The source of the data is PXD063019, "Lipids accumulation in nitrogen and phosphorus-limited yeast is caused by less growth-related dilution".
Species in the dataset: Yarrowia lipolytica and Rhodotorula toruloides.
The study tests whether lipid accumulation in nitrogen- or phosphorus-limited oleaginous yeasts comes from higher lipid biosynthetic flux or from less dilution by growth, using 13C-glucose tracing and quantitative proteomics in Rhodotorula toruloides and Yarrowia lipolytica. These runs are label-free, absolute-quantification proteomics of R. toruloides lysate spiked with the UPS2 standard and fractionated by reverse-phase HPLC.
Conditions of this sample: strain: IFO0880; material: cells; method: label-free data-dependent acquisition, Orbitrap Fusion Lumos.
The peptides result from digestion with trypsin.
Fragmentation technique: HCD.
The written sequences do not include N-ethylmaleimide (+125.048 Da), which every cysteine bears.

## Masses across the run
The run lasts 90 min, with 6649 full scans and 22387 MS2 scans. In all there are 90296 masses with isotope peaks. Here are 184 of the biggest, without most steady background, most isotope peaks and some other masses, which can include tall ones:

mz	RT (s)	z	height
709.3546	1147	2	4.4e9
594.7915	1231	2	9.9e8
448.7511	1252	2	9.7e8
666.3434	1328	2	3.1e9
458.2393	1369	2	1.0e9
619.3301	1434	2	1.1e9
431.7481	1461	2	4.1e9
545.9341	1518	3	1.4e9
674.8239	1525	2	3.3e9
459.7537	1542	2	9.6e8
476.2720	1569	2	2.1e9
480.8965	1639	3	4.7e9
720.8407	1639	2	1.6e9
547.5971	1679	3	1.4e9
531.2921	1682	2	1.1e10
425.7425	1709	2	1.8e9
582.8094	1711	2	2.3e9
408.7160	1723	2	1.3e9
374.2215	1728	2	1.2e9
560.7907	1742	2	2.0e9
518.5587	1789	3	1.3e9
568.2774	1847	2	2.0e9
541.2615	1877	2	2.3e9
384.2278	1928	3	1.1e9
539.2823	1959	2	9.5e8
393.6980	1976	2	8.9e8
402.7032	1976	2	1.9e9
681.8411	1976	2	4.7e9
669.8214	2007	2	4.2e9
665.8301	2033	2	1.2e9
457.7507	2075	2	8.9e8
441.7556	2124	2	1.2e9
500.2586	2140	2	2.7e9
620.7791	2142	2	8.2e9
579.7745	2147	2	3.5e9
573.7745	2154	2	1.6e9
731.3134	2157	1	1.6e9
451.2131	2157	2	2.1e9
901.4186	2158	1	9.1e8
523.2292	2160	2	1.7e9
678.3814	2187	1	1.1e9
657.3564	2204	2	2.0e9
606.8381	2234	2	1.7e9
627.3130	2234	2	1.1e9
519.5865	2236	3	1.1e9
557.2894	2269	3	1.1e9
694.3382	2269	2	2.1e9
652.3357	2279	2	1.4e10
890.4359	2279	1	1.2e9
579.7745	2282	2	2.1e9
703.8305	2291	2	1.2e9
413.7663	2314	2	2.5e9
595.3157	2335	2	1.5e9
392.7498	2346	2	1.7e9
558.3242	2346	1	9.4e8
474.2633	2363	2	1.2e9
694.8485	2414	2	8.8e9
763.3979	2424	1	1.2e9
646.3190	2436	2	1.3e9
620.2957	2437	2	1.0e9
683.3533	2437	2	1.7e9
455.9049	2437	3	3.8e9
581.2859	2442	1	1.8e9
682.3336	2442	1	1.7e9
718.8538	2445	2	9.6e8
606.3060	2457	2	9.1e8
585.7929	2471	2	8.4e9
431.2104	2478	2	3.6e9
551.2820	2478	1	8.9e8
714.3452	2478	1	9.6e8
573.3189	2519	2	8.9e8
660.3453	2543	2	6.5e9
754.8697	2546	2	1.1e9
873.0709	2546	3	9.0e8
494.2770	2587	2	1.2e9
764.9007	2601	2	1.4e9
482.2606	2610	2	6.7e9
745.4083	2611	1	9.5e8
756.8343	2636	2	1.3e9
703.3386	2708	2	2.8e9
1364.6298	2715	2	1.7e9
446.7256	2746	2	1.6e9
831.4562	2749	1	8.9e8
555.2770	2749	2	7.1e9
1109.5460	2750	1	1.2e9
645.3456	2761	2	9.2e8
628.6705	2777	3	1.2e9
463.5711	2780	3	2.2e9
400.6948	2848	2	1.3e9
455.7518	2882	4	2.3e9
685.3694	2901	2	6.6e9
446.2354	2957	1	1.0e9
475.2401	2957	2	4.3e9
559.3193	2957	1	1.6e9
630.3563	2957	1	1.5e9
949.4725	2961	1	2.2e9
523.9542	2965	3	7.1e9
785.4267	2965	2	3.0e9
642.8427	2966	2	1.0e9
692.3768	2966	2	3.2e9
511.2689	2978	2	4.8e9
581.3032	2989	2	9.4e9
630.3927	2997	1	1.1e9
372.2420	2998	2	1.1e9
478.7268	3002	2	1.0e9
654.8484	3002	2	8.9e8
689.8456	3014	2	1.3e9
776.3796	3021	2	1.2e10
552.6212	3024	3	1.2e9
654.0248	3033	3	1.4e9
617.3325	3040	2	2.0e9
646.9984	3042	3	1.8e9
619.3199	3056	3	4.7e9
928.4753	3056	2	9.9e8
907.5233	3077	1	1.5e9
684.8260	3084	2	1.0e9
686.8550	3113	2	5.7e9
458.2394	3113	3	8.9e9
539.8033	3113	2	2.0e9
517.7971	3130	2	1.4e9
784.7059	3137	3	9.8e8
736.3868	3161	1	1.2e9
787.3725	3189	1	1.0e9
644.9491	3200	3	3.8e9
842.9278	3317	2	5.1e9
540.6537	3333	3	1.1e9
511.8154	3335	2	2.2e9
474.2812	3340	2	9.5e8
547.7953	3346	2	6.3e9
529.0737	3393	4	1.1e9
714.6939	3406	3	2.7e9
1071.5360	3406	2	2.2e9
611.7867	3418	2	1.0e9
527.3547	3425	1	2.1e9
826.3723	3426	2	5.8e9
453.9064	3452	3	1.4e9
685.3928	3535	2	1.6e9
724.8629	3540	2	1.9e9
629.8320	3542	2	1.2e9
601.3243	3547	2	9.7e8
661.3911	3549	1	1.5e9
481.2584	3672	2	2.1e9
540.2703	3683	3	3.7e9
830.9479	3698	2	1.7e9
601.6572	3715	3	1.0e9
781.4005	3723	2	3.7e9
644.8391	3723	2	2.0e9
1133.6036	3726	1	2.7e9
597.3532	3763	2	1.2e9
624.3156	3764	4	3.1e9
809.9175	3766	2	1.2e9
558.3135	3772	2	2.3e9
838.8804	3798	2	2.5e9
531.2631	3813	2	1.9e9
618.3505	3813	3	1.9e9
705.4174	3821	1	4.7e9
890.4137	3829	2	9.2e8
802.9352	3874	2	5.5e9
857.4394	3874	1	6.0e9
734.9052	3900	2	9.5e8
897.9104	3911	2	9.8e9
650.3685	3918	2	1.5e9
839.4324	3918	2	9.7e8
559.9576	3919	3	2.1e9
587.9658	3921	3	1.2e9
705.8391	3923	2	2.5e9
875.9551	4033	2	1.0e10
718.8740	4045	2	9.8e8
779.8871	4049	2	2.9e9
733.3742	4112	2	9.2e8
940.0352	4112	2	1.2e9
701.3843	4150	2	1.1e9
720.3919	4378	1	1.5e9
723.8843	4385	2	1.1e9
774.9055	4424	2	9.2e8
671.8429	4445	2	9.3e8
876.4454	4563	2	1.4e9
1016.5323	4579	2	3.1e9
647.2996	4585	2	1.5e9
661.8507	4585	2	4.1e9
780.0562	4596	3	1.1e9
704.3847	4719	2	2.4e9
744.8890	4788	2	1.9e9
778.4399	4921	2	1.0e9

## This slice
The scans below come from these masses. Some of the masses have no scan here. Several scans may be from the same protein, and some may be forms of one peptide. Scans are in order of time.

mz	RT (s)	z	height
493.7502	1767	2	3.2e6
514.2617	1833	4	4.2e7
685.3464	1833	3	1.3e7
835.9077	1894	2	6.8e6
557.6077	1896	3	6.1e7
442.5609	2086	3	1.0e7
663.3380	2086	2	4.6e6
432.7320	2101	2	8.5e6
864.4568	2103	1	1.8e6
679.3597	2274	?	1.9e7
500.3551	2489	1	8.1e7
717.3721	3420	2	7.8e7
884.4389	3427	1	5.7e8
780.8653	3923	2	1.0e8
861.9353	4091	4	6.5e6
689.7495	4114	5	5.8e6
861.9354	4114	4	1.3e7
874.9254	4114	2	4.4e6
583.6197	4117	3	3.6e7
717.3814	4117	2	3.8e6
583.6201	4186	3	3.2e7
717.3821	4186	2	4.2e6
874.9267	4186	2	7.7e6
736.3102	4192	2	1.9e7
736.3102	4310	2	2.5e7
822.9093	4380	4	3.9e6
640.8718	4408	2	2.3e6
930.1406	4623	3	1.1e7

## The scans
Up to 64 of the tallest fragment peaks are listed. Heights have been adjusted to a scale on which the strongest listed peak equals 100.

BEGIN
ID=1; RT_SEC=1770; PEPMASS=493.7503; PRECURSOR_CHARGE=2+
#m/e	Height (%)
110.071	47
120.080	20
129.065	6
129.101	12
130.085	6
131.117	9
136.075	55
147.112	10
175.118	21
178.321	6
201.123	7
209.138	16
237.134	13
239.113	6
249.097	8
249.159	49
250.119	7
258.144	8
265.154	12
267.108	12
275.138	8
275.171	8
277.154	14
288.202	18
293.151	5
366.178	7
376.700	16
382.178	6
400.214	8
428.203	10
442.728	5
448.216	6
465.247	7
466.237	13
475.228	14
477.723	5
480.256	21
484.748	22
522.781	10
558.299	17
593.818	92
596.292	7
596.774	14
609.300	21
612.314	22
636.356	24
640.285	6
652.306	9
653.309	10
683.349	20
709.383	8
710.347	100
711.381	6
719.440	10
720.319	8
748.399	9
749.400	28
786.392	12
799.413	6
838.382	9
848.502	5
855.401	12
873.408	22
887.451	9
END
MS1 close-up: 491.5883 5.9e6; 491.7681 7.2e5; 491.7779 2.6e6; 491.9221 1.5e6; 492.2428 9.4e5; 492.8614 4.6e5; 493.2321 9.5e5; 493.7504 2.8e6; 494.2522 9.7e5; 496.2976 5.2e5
Fragment annotation: [(710.35, "y6"), (136.08, "Imm-Y"), (249.16, "a2"), (484.75, "prec-H2O^2"), (873.41, "y7"), (175.12, "y1"), (609.30, "y5"), (480.26, "y4"), (277.15, "b2"), (855.40, "y7-H2O"), (428.20, "y7-H2O^2")]
Likeliest peptide: LYTEAAYR (prob. 98%)
From: RNA helicase (FGENESH: predicted gene_10.263, A0A0K3CM74)

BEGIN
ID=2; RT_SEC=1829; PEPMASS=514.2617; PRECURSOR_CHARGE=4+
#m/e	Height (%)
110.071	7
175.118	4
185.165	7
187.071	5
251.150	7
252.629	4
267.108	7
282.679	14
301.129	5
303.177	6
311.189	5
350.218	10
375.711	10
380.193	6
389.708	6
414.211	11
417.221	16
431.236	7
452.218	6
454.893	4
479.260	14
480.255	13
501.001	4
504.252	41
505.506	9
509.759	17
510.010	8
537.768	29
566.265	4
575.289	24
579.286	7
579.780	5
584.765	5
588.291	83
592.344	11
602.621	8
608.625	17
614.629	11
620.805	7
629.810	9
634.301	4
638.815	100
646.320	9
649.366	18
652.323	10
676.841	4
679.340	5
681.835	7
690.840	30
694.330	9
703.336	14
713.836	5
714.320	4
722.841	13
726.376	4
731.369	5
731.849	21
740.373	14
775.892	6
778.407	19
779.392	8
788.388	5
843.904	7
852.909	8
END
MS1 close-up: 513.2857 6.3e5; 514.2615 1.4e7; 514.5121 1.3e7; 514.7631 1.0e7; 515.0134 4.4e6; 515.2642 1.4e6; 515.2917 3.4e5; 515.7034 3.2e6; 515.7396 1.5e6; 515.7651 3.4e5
Fragment annotation: [(638.82, "y11^2"), (588.29, "y10^2"), (504.25, "y4"), (690.84, "b12^2"), (537.77, "y9^2"), (575.29, "y5"), (731.85, "y13^2"), (778.41, "b7"), (649.37, "b6"), (509.76, "prec-H2O^4"), (417.22, "y3"), (740.37, "b13^2"), (479.26, "b4"), (703.34, "y12^2"), (480.26, "y8^2"), (722.84, "y13-H2O^2"), (592.34, "b5"), (614.63, "y16^3"), (652.32, "y17^3"), (350.22, "b3"), (694.33, "y12-H2O^2"), (629.81, "y11-H2O^2"), (510.01, "prec-NH3^4"), (852.91, "y15^2"), (110.07, "Imm-H"), (681.84, "b12-H2O^2"), (843.90, "y15-H2O^2"), (185.17, "a2"), (579.29, "y10-H2O^2"), (267.11, "HE internal"), (251.15, "LH internal"), (380.19, "LHE internal"), (775.89, "b14^2"), (303.18, "y2"), (389.71, "b7^2"), (731.37, "b13-H2O^2"), (187.07, "GE internal"), (788.39, "y14^2"), (579.78, "y10-NH3^2"), (252.63, "y4^2"), (175.12, "y1")]
Likeliest peptide: VLHELGETTDREVASNQR (prob. 99%)
From: Elongation factor 1 alpha-like protein (FGENESH: predicted gene_6.338, A0A0K3CGA3)

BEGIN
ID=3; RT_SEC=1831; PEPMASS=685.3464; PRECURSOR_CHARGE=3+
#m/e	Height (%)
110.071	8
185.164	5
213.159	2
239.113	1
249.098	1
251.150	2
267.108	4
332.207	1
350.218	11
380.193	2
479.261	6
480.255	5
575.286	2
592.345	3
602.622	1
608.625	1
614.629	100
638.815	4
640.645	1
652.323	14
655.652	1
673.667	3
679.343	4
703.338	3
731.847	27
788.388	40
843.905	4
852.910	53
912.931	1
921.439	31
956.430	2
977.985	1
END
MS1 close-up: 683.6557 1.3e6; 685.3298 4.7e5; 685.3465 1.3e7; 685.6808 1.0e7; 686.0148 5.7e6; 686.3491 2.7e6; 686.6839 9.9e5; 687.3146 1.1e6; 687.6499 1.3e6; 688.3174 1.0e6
The same neutral mass as scan 2, at another charge and at about the same time. The peaks in common include that scan's y8^2, y11^2, y12^2, y13^2, y14^2, y15^2, y16^3 and y17^3.
Fragment annotation: [(614.63, "y16^3"), (852.91, "y15^2"), (788.39, "y14^2"), (921.44, "y16^2"), (731.85, "y13^2"), (652.32, "y17^3"), (350.22, "b3"), (110.07, "Imm-H"), (479.26, "b4"), (480.26, "y8^2"), (185.16, "a2"), (267.11, "HE internal"), (679.34, "prec-H2O^3"), (638.82, "y11^2"), (843.91, "y15-H2O^2"), (592.35, "b5"), (703.34, "y12^2"), (380.19, "LHE internal"), (251.15, "LH internal"), (213.16, "b2"), (575.29, "y5"), (239.11, "HE-CO internal"), (977.99, "y17^2"), (332.21, "b3-H2O"), (249.10, "HE-H2O internal"), (912.93, "y16-NH3^2")]
Likeliest peptide: VLHELGETTDREVASNQR (prob. 99%)
From: Elongation factor 1 alpha-like protein (FGENESH: predicted gene_6.338, A0A0K3CGA3)

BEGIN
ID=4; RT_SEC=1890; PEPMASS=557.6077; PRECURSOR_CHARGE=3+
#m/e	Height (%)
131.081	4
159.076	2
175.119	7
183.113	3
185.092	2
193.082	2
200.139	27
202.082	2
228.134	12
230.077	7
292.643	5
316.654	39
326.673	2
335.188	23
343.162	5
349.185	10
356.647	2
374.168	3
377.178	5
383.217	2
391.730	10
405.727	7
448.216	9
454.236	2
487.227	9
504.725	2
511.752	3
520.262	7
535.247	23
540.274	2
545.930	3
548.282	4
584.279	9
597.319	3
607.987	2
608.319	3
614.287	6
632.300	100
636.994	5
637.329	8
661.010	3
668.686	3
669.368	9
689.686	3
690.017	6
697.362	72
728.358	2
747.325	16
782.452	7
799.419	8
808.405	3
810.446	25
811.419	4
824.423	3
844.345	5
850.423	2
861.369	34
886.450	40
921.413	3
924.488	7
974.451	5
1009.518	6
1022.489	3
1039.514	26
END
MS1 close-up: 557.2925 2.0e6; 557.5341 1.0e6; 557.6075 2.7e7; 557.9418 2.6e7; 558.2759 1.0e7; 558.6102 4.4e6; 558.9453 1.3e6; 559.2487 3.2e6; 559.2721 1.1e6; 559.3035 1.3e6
Fragment annotation: [(632.30, "y6"), (697.36, "b6"), (316.65, "y6^2"), (861.37, "y8"), (200.14, "IN-CO internal"), (1039.51, "b9"), (810.45, "b7"), (535.25, "y5"), (747.33, "y7"), (228.13, "IN internal"), (349.19, "b6^2"), (487.23, "b4"), (669.37, "a6"), (448.22, "y4"), (584.28, "b5"), (175.12, "y1"), (230.08, "ND internal"), (782.45, "a7"), (520.26, "b9^2"), (405.73, "b7^2"), (924.49, "b8"), (614.29, "y6-H2O"), (292.64, "b5^2"), (343.16, "IND internal"), (377.18, "y3"), (974.45, "y9"), (844.35, "y8-NH3"), (131.08, "SA-CO internal"), (1022.49, "b9-NH3"), (374.17, "y7^2"), (511.75, "b9-NH3^2"), (202.08, "ND-CO internal"), (454.24, "b8-NH3^2"), (159.08, "SA internal"), (728.36, "y13^2"), (185.09, "PS internal")]
Likeliest peptide: SQRDPLINDPSASDR (prob. 99%)
From: Cytoplasmic protein (FGENESH: predicted gene_5.595, A0A0K3CBQ8)

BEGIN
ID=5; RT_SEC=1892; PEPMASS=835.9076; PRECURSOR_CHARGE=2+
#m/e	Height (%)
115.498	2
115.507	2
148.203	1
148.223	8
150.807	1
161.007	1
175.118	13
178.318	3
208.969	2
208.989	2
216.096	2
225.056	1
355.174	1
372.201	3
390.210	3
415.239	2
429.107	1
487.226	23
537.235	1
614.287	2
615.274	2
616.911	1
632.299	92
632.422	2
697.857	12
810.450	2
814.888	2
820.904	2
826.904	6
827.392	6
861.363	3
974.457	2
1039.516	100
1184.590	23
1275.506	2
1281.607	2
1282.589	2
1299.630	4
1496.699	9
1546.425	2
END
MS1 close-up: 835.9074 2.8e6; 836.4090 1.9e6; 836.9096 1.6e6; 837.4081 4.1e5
The same neutral mass as scan 4, at another charge and at about the same time. Shared peaks include that scan's b4, b7, b9, y1, y6, y8 and y9.
Fragment annotation: [(1039.52, "b9"), (632.30, "y6"), (1184.59, "y11"), (487.23, "b4"), (175.12, "y1"), (1496.70, "b14"), (826.90, "prec-H2O^2"), (827.39, "prec-NH3^2"), (1299.63, "y12"), (861.36, "y8"), (372.20, "b3"), (810.45, "b7"), (974.46, "y9"), (1281.61, "y12-H2O"), (614.29, "y6-H2O"), (615.27, "y6-NH3"), (216.10, "b2"), (1282.59, "y12-NH3"), (355.17, "b3-NH3")]
Likeliest peptide: SQRDPLINDPSASDR (prob. 99%)
From: Cytoplasmic protein (FGENESH: predicted gene_5.595, A0A0K3CBQ8)

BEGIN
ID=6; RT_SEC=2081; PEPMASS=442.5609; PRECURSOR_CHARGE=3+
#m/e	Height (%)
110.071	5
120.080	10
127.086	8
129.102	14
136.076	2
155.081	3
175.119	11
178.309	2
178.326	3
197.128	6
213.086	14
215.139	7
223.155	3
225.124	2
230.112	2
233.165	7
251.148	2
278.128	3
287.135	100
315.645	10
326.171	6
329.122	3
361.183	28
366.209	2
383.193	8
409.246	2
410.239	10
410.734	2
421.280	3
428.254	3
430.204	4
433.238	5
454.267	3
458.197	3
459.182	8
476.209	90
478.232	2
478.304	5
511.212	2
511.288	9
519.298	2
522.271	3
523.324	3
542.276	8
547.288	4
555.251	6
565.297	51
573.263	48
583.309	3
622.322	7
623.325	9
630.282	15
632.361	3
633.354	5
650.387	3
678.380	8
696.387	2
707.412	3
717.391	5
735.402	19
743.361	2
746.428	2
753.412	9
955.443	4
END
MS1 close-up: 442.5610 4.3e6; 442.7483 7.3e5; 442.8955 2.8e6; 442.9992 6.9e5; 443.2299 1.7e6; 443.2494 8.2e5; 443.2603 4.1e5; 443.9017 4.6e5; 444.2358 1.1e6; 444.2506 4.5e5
Fragment annotation: [(287.14, "y5^2"), (476.21, "y4"), (565.30, "b5-H2O"), (573.26, "y5"), (361.18, "y3"), (735.40, "b7-H2O"), (630.28, "y6"), (213.09, "PD internal"), (175.12, "y1"), (315.65, "y6^2"), (753.41, "b7"), (383.19, "PDLG internal"), (678.38, "b6-H2O"), (127.09, "GP-CO internal"), (459.18, "y4-NH3"), (542.28, "y10^2"), (215.14, "a2"), (326.17, "PDL internal"), (555.25, "y5-H2O"), (955.44, "y9"), (458.20, "y4-H2O"), (155.08, "GP internal"), (278.13, "y5-H2O^2"), (583.31, "b5"), (454.27, "LKPD internal"), (696.39, "b6"), (478.23, "y9^2"), (743.36, "y7"), (225.12, "b2-H2O")]
Likeliest peptide: ELKPDLGPN(+0.98)GER (prob. 99%)
From: Imidazole glycerol phosphate synthase hisHF (FGENESH: predicted gene_1.639, A0A0K3C7J2)

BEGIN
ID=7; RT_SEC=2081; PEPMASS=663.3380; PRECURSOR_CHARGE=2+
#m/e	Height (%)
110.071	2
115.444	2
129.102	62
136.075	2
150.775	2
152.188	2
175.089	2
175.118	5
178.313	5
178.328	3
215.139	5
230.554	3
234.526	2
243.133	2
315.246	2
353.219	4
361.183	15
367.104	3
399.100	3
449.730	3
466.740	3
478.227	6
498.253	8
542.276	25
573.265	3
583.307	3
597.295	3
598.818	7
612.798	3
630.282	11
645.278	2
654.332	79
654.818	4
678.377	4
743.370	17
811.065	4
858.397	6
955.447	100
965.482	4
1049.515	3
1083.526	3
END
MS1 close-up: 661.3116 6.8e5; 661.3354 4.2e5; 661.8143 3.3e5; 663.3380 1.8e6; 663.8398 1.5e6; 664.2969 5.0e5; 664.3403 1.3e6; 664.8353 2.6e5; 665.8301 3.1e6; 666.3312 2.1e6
Same neutral mass as scan 6, at another charge and at about the same time. Recurring here: scan 6's y1, y3, y5, y6, y7, y9, y9^2 and y10^2.
Fragment annotation: [(955.45, "y9"), (654.33, "prec-H2O^2"), (542.28, "y10^2"), (743.37, "y7"), (361.18, "y3"), (630.28, "y6"), (598.82, "y11^2"), (478.23, "y9^2"), (858.40, "y8"), (215.14, "a2"), (175.12, "y1"), (678.38, "b6-H2O"), (353.22, "b3-H2O"), (654.82, "prec-NH3^2"), (965.48, "b9"), (1083.53, "y10"), (583.31, "b5"), (573.27, "y5"), (243.13, "b2")]
Likeliest peptide: ELKPDLGPN(+0.98)GER (prob. 99%)
From: Imidazole glycerol phosphate synthase hisHF (FGENESH: predicted gene_1.639, A0A0K3C7J2)

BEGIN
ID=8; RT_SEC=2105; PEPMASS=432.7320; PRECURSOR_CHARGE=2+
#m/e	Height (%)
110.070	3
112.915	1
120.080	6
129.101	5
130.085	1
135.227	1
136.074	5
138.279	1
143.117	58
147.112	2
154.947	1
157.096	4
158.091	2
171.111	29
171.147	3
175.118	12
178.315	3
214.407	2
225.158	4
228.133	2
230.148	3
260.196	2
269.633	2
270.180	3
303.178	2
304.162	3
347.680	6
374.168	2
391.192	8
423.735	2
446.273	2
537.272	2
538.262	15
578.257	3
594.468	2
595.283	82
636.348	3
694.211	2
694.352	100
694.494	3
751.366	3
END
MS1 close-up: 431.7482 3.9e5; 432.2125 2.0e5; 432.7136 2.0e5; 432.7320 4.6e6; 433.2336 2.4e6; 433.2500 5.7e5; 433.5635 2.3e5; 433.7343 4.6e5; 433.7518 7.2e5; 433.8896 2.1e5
Fragment annotation: [(694.35, "y6"), (595.28, "y5"), (143.12, "a2"), (171.11, "b2"), (538.26, "y4"), (175.12, "y1"), (391.19, "y3"), (347.68, "y6^2"), (120.08, "Imm-F"), (129.10, "VG-CO internal"), (157.10, "VG internal"), (270.18, "b3"), (578.26, "y5-NH3"), (304.16, "y2"), (269.63, "y4^2"), (374.17, "y3-NH3"), (158.09, "y1-NH3")]
Likeliest peptide: AVVGFSER (prob. 99%)
From: Nitrilase (FGENESH: predicted gene_5.23, A0A0K3CDF5)

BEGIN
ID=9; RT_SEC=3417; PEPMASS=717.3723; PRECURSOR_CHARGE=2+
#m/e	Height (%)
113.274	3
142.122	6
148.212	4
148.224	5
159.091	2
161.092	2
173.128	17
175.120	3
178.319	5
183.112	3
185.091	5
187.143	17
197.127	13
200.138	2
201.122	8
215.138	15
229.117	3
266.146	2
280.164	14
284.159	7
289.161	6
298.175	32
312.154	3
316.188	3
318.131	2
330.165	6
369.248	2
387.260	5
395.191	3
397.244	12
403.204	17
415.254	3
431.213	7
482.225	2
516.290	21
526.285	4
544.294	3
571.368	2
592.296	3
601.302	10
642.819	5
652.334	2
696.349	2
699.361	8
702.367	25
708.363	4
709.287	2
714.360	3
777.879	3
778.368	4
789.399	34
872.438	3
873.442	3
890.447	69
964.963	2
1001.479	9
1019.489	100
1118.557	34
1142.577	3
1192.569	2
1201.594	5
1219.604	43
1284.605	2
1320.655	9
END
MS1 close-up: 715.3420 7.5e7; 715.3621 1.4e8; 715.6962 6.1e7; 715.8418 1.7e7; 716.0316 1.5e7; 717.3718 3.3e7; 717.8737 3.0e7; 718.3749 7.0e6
Fragment annotation: [(1019.49, "y8"), (890.45, "y7"), (1219.60, "y10"), (789.40, "y6"), (1118.56, "y9"), (298.18, "b3-H2O"), (702.37, "y5"), (516.29, "y4"), (403.20, "y3"), (187.14, "a2"), (173.13, "TV-CO internal"), (215.14, "b2"), (197.13, "b2-H2O"), (397.24, "b4-H2O"), (601.30, "y10-H2O^2"), (1001.48, "y8-H2O"), (1320.66, "y11"), (201.12, "TV internal"), (431.21, "TTVE internal"), (289.16, "y2"), (330.17, "TVE internal"), (1201.59, "y10-H2O"), (387.26, "a4"), (708.36, "prec-H2O^2"), (526.29, "b5-H2O"), (175.12, "y1"), (183.11, "TV-H2O internal"), (415.25, "b4"), (873.44, "y7-H2O M+1"), (714.36, "b7-H2O"), (872.44, "y7-H2O"), (316.19, "b3"), (229.12, "VE internal"), (312.15, "TVE-H2O internal"), (544.29, "b5"), (159.09, "Imm-W"), (318.13, "ETS internal")]
Likeliest peptide: ITTVETSWLNNR (prob. 99%)
From: Peptidyl-prolyl cis-trans isomerase (FGENESH: predicted gene_1.394, A0A0K3C6R4)

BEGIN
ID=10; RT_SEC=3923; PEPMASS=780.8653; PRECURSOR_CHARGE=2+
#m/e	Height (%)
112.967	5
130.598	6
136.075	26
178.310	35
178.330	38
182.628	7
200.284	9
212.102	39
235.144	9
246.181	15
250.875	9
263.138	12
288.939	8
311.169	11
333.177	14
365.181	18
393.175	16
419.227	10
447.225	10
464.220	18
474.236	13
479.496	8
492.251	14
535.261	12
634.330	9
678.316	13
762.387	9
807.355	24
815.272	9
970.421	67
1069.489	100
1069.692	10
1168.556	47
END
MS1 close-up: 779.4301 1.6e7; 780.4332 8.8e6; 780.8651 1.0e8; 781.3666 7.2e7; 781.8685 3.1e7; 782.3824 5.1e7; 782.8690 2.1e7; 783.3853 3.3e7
Fragment annotation: [(1069.49, "y9"), (970.42, "y8"), (1168.56, "y10"), (212.10, "b3-H2O"), (136.08, "Imm-Y"), (807.36, "y7"), (365.18, "a4"), (464.22, "y4"), (393.18, "b4"), (333.18, "y3"), (492.25, "b5"), (474.24, "b5-H2O"), (678.32, "y6"), (263.14, "YV internal"), (235.14, "YV-CO internal")]
Likeliest peptide: GTAYVVYEDVMDAK (prob. 99%)
From: RHTO0S07e05644g1_1 (RHTO0S_07e05644g, A0A061B7Q9)

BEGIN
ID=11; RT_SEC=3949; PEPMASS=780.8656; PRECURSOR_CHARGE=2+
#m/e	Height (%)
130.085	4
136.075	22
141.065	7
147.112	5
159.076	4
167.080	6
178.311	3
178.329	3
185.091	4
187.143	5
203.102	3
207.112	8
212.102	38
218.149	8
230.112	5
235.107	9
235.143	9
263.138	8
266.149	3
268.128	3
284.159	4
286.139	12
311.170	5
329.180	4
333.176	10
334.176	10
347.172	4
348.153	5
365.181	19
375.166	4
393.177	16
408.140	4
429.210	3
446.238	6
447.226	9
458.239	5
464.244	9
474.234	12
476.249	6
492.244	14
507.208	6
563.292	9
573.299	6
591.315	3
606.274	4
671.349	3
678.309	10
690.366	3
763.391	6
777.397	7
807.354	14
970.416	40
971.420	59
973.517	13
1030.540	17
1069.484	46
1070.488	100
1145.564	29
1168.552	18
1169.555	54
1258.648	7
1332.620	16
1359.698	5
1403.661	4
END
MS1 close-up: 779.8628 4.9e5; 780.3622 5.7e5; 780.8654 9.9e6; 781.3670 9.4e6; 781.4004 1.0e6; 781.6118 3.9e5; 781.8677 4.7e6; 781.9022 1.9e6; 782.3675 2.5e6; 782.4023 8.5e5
The same precursor as scan 10 and at about the same time. Shared peaks include that scan's b4, b5, y3, y6, y7, y8, y9 and y10.
Fragment annotation: [(1069.48, "y9"), (970.42, "y8"), (212.10, "b3-H2O"), (136.08, "Imm-Y"), (365.18, "a4"), (1168.55, "y10"), (393.18, "b4"), (492.24, "b5"), (807.35, "y7"), (474.23, "b5-H2O"), (334.18, "AYV internal"), (333.18, "y3"), (678.31, "y6"), (563.29, "y5"), (218.15, "y2"), (141.07, "b2-H2O"), (573.30, "b6-H2O"), (507.21, "VYED internal"), (230.11, "b3"), (147.11, "y1"), (159.08, "b2"), (375.17, "b4-H2O"), (130.09, "y1-NH3"), (408.14, "YED internal"), (591.32, "b6")]
Likeliest peptide: GTAYVVYEDVMDAK (prob. 99%)
From: RHTO0S07e05644g1_1 (RHTO0S_07e05644g, A0A061B7Q9)

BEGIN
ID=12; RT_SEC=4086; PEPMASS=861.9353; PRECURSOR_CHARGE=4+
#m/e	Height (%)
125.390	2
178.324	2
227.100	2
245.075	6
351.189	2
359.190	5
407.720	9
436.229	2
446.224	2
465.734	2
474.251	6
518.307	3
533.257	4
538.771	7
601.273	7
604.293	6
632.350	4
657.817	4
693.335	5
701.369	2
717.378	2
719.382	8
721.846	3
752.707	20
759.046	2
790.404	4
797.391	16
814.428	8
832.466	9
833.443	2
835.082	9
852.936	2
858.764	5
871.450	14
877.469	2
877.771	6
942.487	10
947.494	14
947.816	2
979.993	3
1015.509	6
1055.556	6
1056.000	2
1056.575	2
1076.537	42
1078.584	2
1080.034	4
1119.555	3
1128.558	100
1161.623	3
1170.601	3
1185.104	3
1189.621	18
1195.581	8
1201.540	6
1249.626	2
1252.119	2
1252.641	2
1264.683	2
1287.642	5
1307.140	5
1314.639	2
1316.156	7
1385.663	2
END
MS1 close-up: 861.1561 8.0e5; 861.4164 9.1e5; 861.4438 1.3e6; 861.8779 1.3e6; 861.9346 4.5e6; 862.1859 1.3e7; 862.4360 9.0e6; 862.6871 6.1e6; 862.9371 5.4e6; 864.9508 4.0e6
Fragment annotation: [(1128.56, "y21^2"), (1076.54, "b9"), (752.71, "y21^3"), (1189.62, "b10"), (797.39, "b20^3"), (947.49, "b8"), (871.45, "y9"), (942.49, "y10"), (832.47, "b7"), (407.72, "y8^2"), (835.08, "b21^3"), (1195.58, "b20^2"), (719.38, "b6"), (814.43, "y8"), (538.77, "b9^2"), (1316.16, "b23^2"), (1015.51, "y19^2"), (877.77, "b23^3"), (245.08, "DE internal"), (474.25, "b8^2"), (604.29, "y6"), (1307.14, "y24^2"), (359.19, "y3"), (858.76, "b22^3"), (1287.64, "b22^2"), (533.26, "y5"), (632.35, "b5"), (1080.03, "y20^2"), (790.40, "y22^3"), (1170.60, "y12"), (1119.56, "y21-H2O^2"), (979.99, "y18^2"), (518.31, "b4"), (1185.10, "y22^2"), (1161.62, "a10"), (436.23, "y9^2"), (717.38, "y7"), (701.37, "b6-H2O"), (446.22, "y4"), (1249.63, "y23^2"), (1252.64, "y13-NH3"), (1252.12, "b21^2"), (227.10, "PE internal"), (759.05, "b19^3"), (465.73, "b8-NH3^2"), (947.82, "b25^3"), (351.19, "b6-H2O^2")]
Likeliest peptide: RVYVNSIDEIPEAHRPCAVDLAGPLASSPDK (prob. 99%)
From: Imidazole glycerol phosphate synthase hisHF (FGENESH: predicted gene_1.639, A0A0K3C7J2)

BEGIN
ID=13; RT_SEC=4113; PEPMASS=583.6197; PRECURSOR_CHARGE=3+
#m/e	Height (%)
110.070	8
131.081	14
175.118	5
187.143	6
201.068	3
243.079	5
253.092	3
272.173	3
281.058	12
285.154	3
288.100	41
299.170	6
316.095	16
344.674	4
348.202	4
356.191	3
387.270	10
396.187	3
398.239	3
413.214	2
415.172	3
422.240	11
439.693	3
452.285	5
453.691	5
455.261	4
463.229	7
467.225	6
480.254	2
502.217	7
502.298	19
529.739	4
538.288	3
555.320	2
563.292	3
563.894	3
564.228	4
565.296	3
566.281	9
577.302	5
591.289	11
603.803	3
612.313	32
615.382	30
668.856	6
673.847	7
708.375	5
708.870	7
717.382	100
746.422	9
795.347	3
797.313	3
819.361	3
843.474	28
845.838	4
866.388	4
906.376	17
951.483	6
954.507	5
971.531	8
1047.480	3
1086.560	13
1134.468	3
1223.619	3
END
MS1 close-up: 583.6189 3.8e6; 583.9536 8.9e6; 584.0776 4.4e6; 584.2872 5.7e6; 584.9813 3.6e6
Fragment annotation: [(717.38, "y12^2"), (288.10, "a2"), (612.31, "y10^2"), (615.38, "y5"), (843.47, "y7"), (502.30, "y4"), (906.38, "b7"), (316.10, "b2"), (1086.56, "y9"), (422.24, "y7^2"), (591.29, "PLHDQ internal"), (387.27, "y3"), (746.42, "y6"), (971.53, "y8"), (110.07, "Imm-H"), (463.23, "PLHD internal"), (502.22, "b8^2"), (708.87, "y12-NH3^2"), (668.86, "y11^2"), (453.69, "b7^2"), (954.51, "y8-NH3"), (708.38, "y12-H2O^2"), (175.12, "y1"), (348.20, "PLH internal"), (1223.62, "y10"), (253.09, "HD internal"), (603.80, "y10-NH3^2"), (1134.47, "b9")]
Likeliest peptide: SCPLHDQPMLDVIR (prob. 99%)
From: Imidazole glycerol phosphate synthase hisHF (FGENESH: predicted gene_1.639, A0A0K3C7J2)

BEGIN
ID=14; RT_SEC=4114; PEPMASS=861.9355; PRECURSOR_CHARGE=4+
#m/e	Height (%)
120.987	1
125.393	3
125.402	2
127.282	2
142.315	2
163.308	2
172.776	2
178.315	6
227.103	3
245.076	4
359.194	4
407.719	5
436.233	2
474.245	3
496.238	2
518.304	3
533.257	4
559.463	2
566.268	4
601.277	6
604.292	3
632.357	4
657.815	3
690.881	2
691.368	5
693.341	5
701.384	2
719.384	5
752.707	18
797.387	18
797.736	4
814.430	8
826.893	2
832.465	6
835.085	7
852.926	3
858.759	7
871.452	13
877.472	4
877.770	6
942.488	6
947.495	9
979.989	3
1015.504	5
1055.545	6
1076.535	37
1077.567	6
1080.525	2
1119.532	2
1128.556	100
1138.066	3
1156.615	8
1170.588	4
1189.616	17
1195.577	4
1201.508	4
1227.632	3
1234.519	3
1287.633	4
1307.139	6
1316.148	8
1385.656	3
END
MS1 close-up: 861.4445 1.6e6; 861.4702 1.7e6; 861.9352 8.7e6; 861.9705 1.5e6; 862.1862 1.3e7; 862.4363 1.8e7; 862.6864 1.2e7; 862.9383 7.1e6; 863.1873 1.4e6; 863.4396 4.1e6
The same precursor as scan 12 and at about the same time. Recurring here: scan 12's y9^2, y10, y12, y18^2, y19^2, y21^2, y21^3 and y24^2.
Fragment annotation: [(1128.56, "y21^2"), (1076.54, "b9"), (752.71, "y21^3"), (797.39, "b20^3"), (1189.62, "b10"), (871.45, "y9"), (947.50, "b8"), (1316.15, "b23^2"), (814.43, "y8"), (858.76, "b22^3"), (835.09, "b21^3"), (1307.14, "y24^2"), (877.77, "b23^3"), (832.47, "b7"), (942.49, "y10"), (407.72, "y8^2"), (1015.50, "y19^2"), (719.38, "b6"), (1195.58, "b20^2"), (1170.59, "y12"), (359.19, "y3"), (632.36, "b5"), (1287.63, "b22^2"), (245.08, "DE internal"), (533.26, "y5"), (1138.07, "b19^2"), (979.99, "y18^2"), (604.29, "y6"), (518.30, "b4"), (227.10, "PE internal"), (474.25, "b8^2"), (436.23, "y9^2")]
Likeliest peptide: RVYVNSIDEIPEAHRPCAVDLAGPLASSPDK (prob. 99%)
From: Imidazole glycerol phosphate synthase hisHF (FGENESH: predicted gene_1.639, A0A0K3C7J2)

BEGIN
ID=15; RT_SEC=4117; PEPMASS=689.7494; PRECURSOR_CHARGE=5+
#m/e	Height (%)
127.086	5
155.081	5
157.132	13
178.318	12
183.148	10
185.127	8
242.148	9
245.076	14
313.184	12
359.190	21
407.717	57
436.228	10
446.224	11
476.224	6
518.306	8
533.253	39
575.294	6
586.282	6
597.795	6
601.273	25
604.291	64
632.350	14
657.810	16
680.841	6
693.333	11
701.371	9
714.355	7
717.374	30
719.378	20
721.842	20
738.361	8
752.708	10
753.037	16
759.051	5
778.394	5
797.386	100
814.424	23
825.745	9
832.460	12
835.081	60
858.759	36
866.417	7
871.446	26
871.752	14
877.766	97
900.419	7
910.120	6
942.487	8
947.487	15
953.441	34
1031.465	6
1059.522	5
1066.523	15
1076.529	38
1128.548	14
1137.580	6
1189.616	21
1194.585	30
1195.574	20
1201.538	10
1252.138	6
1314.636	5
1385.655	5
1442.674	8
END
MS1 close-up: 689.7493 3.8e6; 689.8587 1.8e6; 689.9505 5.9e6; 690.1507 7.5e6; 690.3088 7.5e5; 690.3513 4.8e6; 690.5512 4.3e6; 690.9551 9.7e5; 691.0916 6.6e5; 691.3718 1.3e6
Same neutral mass as scan 12, at another charge. The peaks in common include scan 12's y7, y8, y8^2, y9, y9^2, y10, y21^2 and y21^3.
Fragment annotation: [(797.39, "b20^3"), (877.77, "b23^3"), (604.29, "y6"), (835.08, "b21^3"), (407.72, "y8^2"), (533.25, "y5"), (1076.53, "b9"), (858.76, "b22^3"), (717.37, "y7"), (871.45, "y9"), (814.42, "y8"), (359.19, "y3"), (1189.62, "b10"), (1195.57, "b20^2"), (719.38, "b6"), (753.04, "y21^3 M+1"), (947.49, "b8"), (871.75, "y24^3"), (632.35, "b5"), (245.08, "DE internal"), (1128.55, "y21^2"), (157.13, "LA-CO internal"), (832.46, "b7"), (446.22, "y4"), (436.23, "y9^2"), (752.71, "y21^3"), (242.15, "LAG internal"), (701.37, "b6-H2O"), (518.31, "b4"), (185.13, "LA internal"), (942.49, "y10"), (910.12, "b24^3"), (586.28, "y6-H2O"), (759.05, "b19^3"), (127.09, "GP-CO internal"), (155.08, "GP internal")]
Likeliest peptide: RVYVNSIDEIPEAHRPCAVDLAGPLASSPDK (prob. 99%)
From: Imidazole glycerol phosphate synthase hisHF (FGENESH: predicted gene_1.639, A0A0K3C7J2)

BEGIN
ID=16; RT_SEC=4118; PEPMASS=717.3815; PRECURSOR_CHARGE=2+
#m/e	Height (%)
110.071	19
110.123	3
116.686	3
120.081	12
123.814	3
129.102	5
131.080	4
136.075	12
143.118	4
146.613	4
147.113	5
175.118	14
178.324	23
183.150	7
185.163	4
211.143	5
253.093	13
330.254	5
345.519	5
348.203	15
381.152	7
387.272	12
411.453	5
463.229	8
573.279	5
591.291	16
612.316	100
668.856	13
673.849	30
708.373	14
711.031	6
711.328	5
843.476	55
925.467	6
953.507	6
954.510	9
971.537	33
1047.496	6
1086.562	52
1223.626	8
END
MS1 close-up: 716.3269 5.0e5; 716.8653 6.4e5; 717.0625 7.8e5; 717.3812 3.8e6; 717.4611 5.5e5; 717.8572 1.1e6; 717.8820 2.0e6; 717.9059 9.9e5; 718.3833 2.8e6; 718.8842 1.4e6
Against scan 13, the neutral mass is about 315.09 Da lighter. The two peak together, so the shorter may have broken off the longer in the ion source. Recurring here: that scan's y1, y3, y7, y8, y9, y10, y10^2 and y11^2. Moved by the same mass: scan 13's b7 to 591.29 (b5 here).
Fragment annotation: [(612.32, "y10^2"), (843.48, "y7"), (1086.56, "y9"), (971.54, "y8"), (110.07, "Imm-H"), (591.29, "b5"), (348.20, "b3"), (175.12, "y1"), (708.37, "prec-H2O^2"), (253.09, "HD internal"), (668.86, "y11^2"), (387.27, "y3"), (954.51, "y8-NH3"), (463.23, "b4"), (1223.63, "y10"), (381.15, "HDQ internal"), (183.15, "a2"), (1047.50, "b9"), (211.14, "b2"), (573.28, "b5-H2O")]
Likeliest peptide: PLHDQPMLDVIR (prob. 99%)
From: Imidazole glycerol phosphate synthase hisHF (FGENESH: predicted gene_1.639, A0A0K3C7J2)

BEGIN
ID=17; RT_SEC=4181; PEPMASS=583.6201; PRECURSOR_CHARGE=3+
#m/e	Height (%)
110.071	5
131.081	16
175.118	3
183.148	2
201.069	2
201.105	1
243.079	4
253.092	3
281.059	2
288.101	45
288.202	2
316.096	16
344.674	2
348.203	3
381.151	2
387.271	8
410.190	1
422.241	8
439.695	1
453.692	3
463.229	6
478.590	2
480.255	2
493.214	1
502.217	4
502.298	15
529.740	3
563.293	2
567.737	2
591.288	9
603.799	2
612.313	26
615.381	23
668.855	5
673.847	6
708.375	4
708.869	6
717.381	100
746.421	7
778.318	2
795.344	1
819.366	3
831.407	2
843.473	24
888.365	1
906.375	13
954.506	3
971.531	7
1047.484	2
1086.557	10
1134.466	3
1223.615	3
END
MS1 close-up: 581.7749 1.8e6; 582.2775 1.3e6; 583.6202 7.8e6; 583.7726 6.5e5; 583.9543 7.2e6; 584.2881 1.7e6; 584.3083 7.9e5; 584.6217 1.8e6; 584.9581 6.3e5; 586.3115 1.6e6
The same precursor as scan 13. Shared peaks include scan 13's y7, y7^2, y8, y9, y10, y10^2, y11^2 and y12^2.
Fragment annotation: [(717.38, "y12^2"), (288.10, "a2"), (612.31, "y10^2"), (843.47, "y7"), (615.38, "y5"), (316.10, "b2"), (502.30, "y4"), (906.38, "b7"), (1086.56, "y9"), (591.29, "PLHDQ internal"), (422.24, "y7^2"), (387.27, "y3"), (971.53, "y8"), (746.42, "y6"), (463.23, "PLHD internal"), (708.87, "y12-NH3^2"), (668.86, "y11^2"), (110.07, "Imm-H"), (708.38, "y12-H2O^2"), (502.22, "b8^2"), (348.20, "PLH internal"), (175.12, "y1"), (253.09, "HD internal"), (453.69, "b7^2"), (1134.47, "b9"), (954.51, "y8-NH3"), (1223.62, "y10"), (603.80, "y10-NH3^2"), (831.41, "y13^2"), (381.15, "HDQ internal"), (288.20, "y2"), (778.32, "b6"), (567.74, "b9^2"), (478.59, "y12^3"), (888.37, "b7-H2O"), (493.21, "b8-H2O^2")]
Likeliest peptide: SCPLHDQPMLDVIR (prob. 99%)
From: Imidazole glycerol phosphate synthase hisHF (FGENESH: predicted gene_1.639, A0A0K3C7J2)

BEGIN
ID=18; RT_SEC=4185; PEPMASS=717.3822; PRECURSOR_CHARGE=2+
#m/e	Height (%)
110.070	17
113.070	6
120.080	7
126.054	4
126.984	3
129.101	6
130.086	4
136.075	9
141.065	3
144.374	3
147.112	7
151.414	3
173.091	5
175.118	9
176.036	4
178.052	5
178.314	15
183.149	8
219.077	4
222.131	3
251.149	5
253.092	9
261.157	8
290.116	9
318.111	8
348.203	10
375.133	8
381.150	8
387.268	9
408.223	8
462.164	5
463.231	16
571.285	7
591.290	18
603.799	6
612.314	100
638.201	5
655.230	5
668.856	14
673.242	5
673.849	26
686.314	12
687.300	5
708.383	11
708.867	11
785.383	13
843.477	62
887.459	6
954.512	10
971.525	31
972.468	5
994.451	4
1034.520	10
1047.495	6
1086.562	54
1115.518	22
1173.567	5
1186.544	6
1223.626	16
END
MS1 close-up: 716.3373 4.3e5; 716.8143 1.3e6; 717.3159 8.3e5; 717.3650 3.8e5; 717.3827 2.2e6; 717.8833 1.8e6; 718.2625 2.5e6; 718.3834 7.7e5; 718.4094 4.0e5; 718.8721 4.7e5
The same precursor as scan 16. Shared peaks include that scan's b9, y1, y3, y7, y9, y10, y10^2 and y11^2.
Fragment annotation: [(612.31, "y10^2"), (843.48, "y7"), (1086.56, "y9"), (591.29, "b5"), (110.07, "Imm-H"), (1223.63, "y10"), (463.23, "b4"), (668.86, "y11^2"), (708.38, "prec-H2O^2"), (708.87, "prec-NH3^2"), (348.20, "b3"), (954.51, "y8-NH3"), (175.12, "y1"), (387.27, "y3"), (253.09, "HD internal"), (381.15, "HDQ internal"), (183.15, "a2"), (1047.50, "b9"), (603.80, "y10-NH3^2"), (251.15, "LH internal")]
Likeliest peptide: PLHDQPMLDVIR (prob. 99%)
From: Imidazole glycerol phosphate synthase hisHF (FGENESH: predicted gene_1.639, A0A0K3C7J2)

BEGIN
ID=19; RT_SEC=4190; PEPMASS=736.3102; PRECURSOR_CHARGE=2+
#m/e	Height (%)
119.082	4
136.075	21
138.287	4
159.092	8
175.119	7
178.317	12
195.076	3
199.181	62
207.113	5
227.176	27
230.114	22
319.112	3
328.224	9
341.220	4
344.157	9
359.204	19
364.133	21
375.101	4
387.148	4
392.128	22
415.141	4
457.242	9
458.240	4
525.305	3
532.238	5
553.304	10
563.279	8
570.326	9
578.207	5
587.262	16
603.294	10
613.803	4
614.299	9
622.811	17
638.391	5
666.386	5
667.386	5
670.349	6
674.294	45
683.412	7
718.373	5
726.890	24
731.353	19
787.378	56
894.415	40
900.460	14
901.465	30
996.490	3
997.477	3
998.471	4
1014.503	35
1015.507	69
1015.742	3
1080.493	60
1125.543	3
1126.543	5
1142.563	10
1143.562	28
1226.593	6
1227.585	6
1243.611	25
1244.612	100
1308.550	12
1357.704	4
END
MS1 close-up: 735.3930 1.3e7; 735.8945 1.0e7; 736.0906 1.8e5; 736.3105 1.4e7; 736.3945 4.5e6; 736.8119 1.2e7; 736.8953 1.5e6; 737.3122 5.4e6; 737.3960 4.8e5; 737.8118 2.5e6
Fragment annotation: [(1080.49, "y7"), (894.42, "y6"), (392.13, "b2"), (136.08, "Imm-Y"), (364.13, "a2"), (731.35, "y5"), (1308.55, "y8"), (603.29, "y4"), (159.09, "Imm-W"), (175.12, "y1"), (578.21, "b3"), (532.24, "y7-NH3^2")]
Likeliest peptide: YCWYQCTVR (prob. 99%)
From: Imidazole glycerol phosphate synthase hisHF (FGENESH: predicted gene_1.639, A0A0K3C7J2)

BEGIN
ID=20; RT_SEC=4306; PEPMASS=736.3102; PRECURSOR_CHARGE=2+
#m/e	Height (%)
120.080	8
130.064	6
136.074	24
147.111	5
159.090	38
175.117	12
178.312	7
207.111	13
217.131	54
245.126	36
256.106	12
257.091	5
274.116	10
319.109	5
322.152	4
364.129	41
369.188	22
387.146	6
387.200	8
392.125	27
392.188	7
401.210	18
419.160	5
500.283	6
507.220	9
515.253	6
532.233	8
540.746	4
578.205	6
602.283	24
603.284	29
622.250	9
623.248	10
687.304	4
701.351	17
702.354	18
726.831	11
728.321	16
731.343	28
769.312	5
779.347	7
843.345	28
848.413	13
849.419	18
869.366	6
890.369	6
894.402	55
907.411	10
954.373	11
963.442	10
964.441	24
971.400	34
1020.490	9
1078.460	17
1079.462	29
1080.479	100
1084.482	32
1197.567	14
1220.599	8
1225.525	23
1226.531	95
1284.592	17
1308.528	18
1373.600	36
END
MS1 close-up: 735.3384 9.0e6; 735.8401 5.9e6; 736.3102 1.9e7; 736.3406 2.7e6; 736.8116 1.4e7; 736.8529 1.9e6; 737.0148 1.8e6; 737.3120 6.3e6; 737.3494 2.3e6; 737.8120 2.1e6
Same precursor as scan 19, but 2 min later. Shared peaks include that scan's b2, b3, y1, y4, y5, y6, y7 and y8.
Fragment annotation: [(1080.48, "y7"), (894.40, "y6"), (364.13, "a2"), (159.09, "Imm-W"), (603.28, "y4"), (731.34, "y5"), (392.13, "b2"), (136.07, "Imm-Y"), (1308.53, "y8"), (175.12, "y1"), (532.23, "y7-NH3^2"), (578.21, "b3"), (540.75, "y7^2")]
Likeliest peptide: YCWYQCTVR (prob. 99%)
From: Imidazole glycerol phosphate synthase hisHF (FGENESH: predicted gene_1.639, A0A0K3C7J2)

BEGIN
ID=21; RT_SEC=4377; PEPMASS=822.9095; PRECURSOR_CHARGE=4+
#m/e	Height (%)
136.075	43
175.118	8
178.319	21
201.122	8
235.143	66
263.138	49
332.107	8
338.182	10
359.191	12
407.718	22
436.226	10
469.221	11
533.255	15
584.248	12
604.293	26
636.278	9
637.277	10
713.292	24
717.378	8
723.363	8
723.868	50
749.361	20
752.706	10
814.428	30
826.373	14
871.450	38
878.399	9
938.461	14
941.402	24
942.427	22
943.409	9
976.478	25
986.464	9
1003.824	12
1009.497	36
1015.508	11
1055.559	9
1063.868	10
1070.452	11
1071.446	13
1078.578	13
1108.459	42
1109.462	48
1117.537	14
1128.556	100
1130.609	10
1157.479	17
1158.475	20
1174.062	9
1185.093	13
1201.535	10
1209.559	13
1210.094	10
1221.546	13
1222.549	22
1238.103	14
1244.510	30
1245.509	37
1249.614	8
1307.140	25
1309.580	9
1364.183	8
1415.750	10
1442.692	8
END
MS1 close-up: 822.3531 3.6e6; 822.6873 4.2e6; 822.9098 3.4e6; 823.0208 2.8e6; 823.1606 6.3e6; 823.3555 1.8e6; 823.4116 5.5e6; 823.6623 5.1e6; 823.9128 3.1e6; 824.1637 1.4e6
Compared with scan 15, this peptide measures about 156.10 Da lighter. The peaks in common include that scan's y6, y7, y8, y8^2, y9, y9^2, y21^2 and y21^3. Shifted by that mass, divided by the ion's charge: that scan's b20^2 to 1117.54 (b19^2 here).
Fragment annotation: [(1128.56, "y21^2"), (235.14, "a2"), (263.14, "b2"), (136.08, "Imm-Y"), (871.45, "y9"), (1009.50, "y28^3"), (814.43, "y8"), (604.29, "y6"), (1307.14, "y24^2"), (976.48, "y27^3"), (407.72, "y8^2"), (533.26, "y5"), (938.46, "y26^3"), (1238.10, "b22^2"), (1117.54, "b19^2"), (1185.09, "y22^2"), (359.19, "y3"), (1015.51, "y19^2"), (436.23, "y9^2"), (752.71, "y21^3"), (1174.06, "b20^2"), (1055.56, "y11"), (717.38, "y7"), (1249.61, "y23^2"), (201.12, "SI internal")]
Likeliest peptide: VYVNSIDEIPEAHRPCAVDLAGPLASSPDK (prob. 99%)
From: Imidazole glycerol phosphate synthase hisHF (FGENESH: predicted gene_1.639, A0A0K3C7J2)

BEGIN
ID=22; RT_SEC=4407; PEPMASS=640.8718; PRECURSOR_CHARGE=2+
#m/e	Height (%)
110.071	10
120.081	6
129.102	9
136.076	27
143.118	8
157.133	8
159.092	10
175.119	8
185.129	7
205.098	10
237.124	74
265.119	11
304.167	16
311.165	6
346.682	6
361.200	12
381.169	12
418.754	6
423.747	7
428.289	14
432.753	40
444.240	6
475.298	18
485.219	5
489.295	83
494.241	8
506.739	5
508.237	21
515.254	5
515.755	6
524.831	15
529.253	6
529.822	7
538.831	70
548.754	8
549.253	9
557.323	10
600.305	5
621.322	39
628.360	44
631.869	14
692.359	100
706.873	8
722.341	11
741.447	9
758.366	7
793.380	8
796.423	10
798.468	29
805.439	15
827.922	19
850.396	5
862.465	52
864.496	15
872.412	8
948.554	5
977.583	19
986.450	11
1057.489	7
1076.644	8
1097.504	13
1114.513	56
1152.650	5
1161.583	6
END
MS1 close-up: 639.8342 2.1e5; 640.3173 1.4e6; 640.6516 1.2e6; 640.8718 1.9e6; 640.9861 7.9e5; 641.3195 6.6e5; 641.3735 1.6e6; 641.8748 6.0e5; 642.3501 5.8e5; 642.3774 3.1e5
Fragment annotation: [(489.30, "b9^2"), (538.83, "b10^2"), (432.75, "b8^2"), (977.58, "b9"), (304.17, "y2"), (864.50, "b8"), (631.87, "prec-H2O^2"), (110.07, "Imm-H"), (159.09, "Imm-W"), (205.10, "y1"), (1076.64, "b10"), (423.75, "b8-H2O^2"), (529.82, "b10-H2O^2"), (1152.65, "y10")]
Likeliest peptide: KPTSLLSHLVW (prob. 30%); else other (prob. 70%)
From: U3 small nucleolar RNA-associated protein 4 (FGENESH: predicted gene_1.695, A0A0K3C5A3), if the peptide is right

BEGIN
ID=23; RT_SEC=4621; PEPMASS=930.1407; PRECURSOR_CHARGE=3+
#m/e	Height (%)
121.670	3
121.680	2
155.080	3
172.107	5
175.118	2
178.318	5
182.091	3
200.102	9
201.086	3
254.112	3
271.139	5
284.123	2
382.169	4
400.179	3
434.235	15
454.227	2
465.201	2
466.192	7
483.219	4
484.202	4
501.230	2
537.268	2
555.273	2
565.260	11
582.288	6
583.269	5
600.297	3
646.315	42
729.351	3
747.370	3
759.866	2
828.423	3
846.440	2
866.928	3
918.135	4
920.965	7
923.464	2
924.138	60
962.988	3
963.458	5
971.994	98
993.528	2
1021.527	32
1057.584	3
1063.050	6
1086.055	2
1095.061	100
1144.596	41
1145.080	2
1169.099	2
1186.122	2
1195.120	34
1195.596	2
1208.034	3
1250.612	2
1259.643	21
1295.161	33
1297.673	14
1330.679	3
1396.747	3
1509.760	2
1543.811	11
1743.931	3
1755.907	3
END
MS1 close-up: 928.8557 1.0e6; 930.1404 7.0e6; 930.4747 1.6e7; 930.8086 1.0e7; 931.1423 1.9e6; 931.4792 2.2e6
Fragment annotation: [(1095.06, "y21^2"), (971.99, "y19^2"), (924.14, "prec-H2O^3"), (646.32, "y6"), (1144.60, "y22^2"), (1195.12, "y23^2"), (1295.16, "y25^2"), (1021.53, "y20^2"), (1259.64, "y24^2"), (434.24, "y4"), (200.10, "b2"), (1063.05, "b21-H2O^2"), (582.29, "b6-H2O"), (271.14, "b3"), (583.27, "b6-NH3"), (172.11, "a2"), (484.20, "b5-NH3"), (382.17, "b4-H2O"), (483.22, "b5-H2O"), (400.18, "b4"), (182.09, "b2-H2O"), (201.09, "AE internal"), (1330.68, "y26^2"), (962.99, "y19-H2O^2"), (729.35, "b7-H2O"), (828.42, "b8-H2O"), (747.37, "b7"), (866.93, "y17^2"), (254.11, "b3-NH3"), (600.30, "b6"), (501.23, "b5"), (1169.10, "b23-H2O^2"), (175.12, "y1"), (1186.12, "y23-H2O^2"), (759.87, "y15^2"), (1086.06, "y21-H2O^2"), (923.46, "y18^2"), (846.44, "b8")]
Likeliest peptide: QAAETVFVPLTIGGGIRDTTDPDGTTR (prob. 99%)
From: Imidazole glycerol phosphate synthase hisHF (FGENESH: predicted gene_1.639, A0A0K3C7J2)

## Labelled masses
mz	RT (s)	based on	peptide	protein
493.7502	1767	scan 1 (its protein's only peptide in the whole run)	LYTEAAYR	RNA helicase (A0A0K3CM74) (rests on one peptide)
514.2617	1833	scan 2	VLHELGETTDREVASNQR	Elongation factor 1 alpha-like protein (A0A0K3CGA3)
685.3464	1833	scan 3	VLHELGETTDREVASNQR	Elongation factor 1 alpha-like protein (A0A0K3CGA3)
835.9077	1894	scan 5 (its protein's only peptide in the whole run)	SQRDPLINDPSASDR	Cytoplasmic protein (A0A0K3CBQ8) (rests on one peptide)
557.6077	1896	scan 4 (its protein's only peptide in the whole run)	SQRDPLINDPSASDR	Cytoplasmic protein (A0A0K3CBQ8) (rests on one peptide)
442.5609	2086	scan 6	ELKPDLGPN(+0.98)GER	Imidazole glycerol phosphate synthase hisHF (A0A0K3C7J2)
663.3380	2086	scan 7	ELKPDLGPN(+0.98)GER	Imidazole glycerol phosphate synthase hisHF (A0A0K3C7J2)
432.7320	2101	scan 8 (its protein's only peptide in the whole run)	AVVGFSER	Nitrilase (A0A0K3CDF5) (rests on one peptide)
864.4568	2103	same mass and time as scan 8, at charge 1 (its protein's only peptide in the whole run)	AVVGFSER	Nitrilase (A0A0K3CDF5) (rests on one peptide)
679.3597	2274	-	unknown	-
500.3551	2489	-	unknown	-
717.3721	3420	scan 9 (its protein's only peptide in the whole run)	ITTVETSWLNNR	Peptidyl-prolyl cis-trans isomerase (A0A0K3C6R4) (rests on one peptide)
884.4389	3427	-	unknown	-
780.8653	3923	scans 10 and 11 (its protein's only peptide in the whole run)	GTAYVVYEDVMDAK	RHTO0S07e05644g1_1 (A0A061B7Q9) (rests on one peptide)
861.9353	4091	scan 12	RVYVNSIDEIPEAHRPCAVDLAGPLASSPDK	Imidazole glycerol phosphate synthase hisHF (A0A0K3C7J2)
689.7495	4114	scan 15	RVYVNSIDEIPEAHRPCAVDLAGPLASSPDK	Imidazole glycerol phosphate synthase hisHF (A0A0K3C7J2)
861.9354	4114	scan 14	RVYVNSIDEIPEAHRPCAVDLAGPLASSPDK	Imidazole glycerol phosphate synthase hisHF (A0A0K3C7J2)
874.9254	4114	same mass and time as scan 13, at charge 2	SCPLHDQPMLDVIR	Imidazole glycerol phosphate synthase hisHF (A0A0K3C7J2)
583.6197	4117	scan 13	SCPLHDQPMLDVIR	Imidazole glycerol phosphate synthase hisHF (A0A0K3C7J2)
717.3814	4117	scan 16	PLHDQPMLDVIR	Imidazole glycerol phosphate synthase hisHF (A0A0K3C7J2)
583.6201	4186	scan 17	SCPLHDQPMLDVIR	Imidazole glycerol phosphate synthase hisHF (A0A0K3C7J2)
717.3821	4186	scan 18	PLHDQPMLDVIR	Imidazole glycerol phosphate synthase hisHF (A0A0K3C7J2)
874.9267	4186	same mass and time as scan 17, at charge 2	SCPLHDQPMLDVIR	Imidazole glycerol phosphate synthase hisHF (A0A0K3C7J2)
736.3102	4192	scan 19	YCWYQCTVR	Imidazole glycerol phosphate synthase hisHF (A0A0K3C7J2)
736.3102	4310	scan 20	YCWYQCTVR	Imidazole glycerol phosphate synthase hisHF (A0A0K3C7J2)
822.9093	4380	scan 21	VYVNSIDEIPEAHRPCAVDLAGPLASSPDK	Imidazole glycerol phosphate synthase hisHF (A0A0K3C7J2)
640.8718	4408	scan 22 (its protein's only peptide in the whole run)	KPTSLLSHLVW (only a guess)	U3 small nucleolar RNA-associated protein 4 (A0A0K3C5A3), if the peptide is right (rests on one peptide)
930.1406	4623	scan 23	QAAETVFVPLTIGGGIRDTTDPDGTTR	Imidazole glycerol phosphate synthase hisHF (A0A0K3C7J2)

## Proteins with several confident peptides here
- Scans 6, 7, 12, 13, 14, 15, 16, 17, 18, 19, 20, 21 and 23: 7 peptides of Imidazole glycerol phosphate synthase hisHF (FGENESH: predicted gene_1.639, A0A0K3C7J2). These scans cover residues 357-397 and 460-511 of its 620 residues.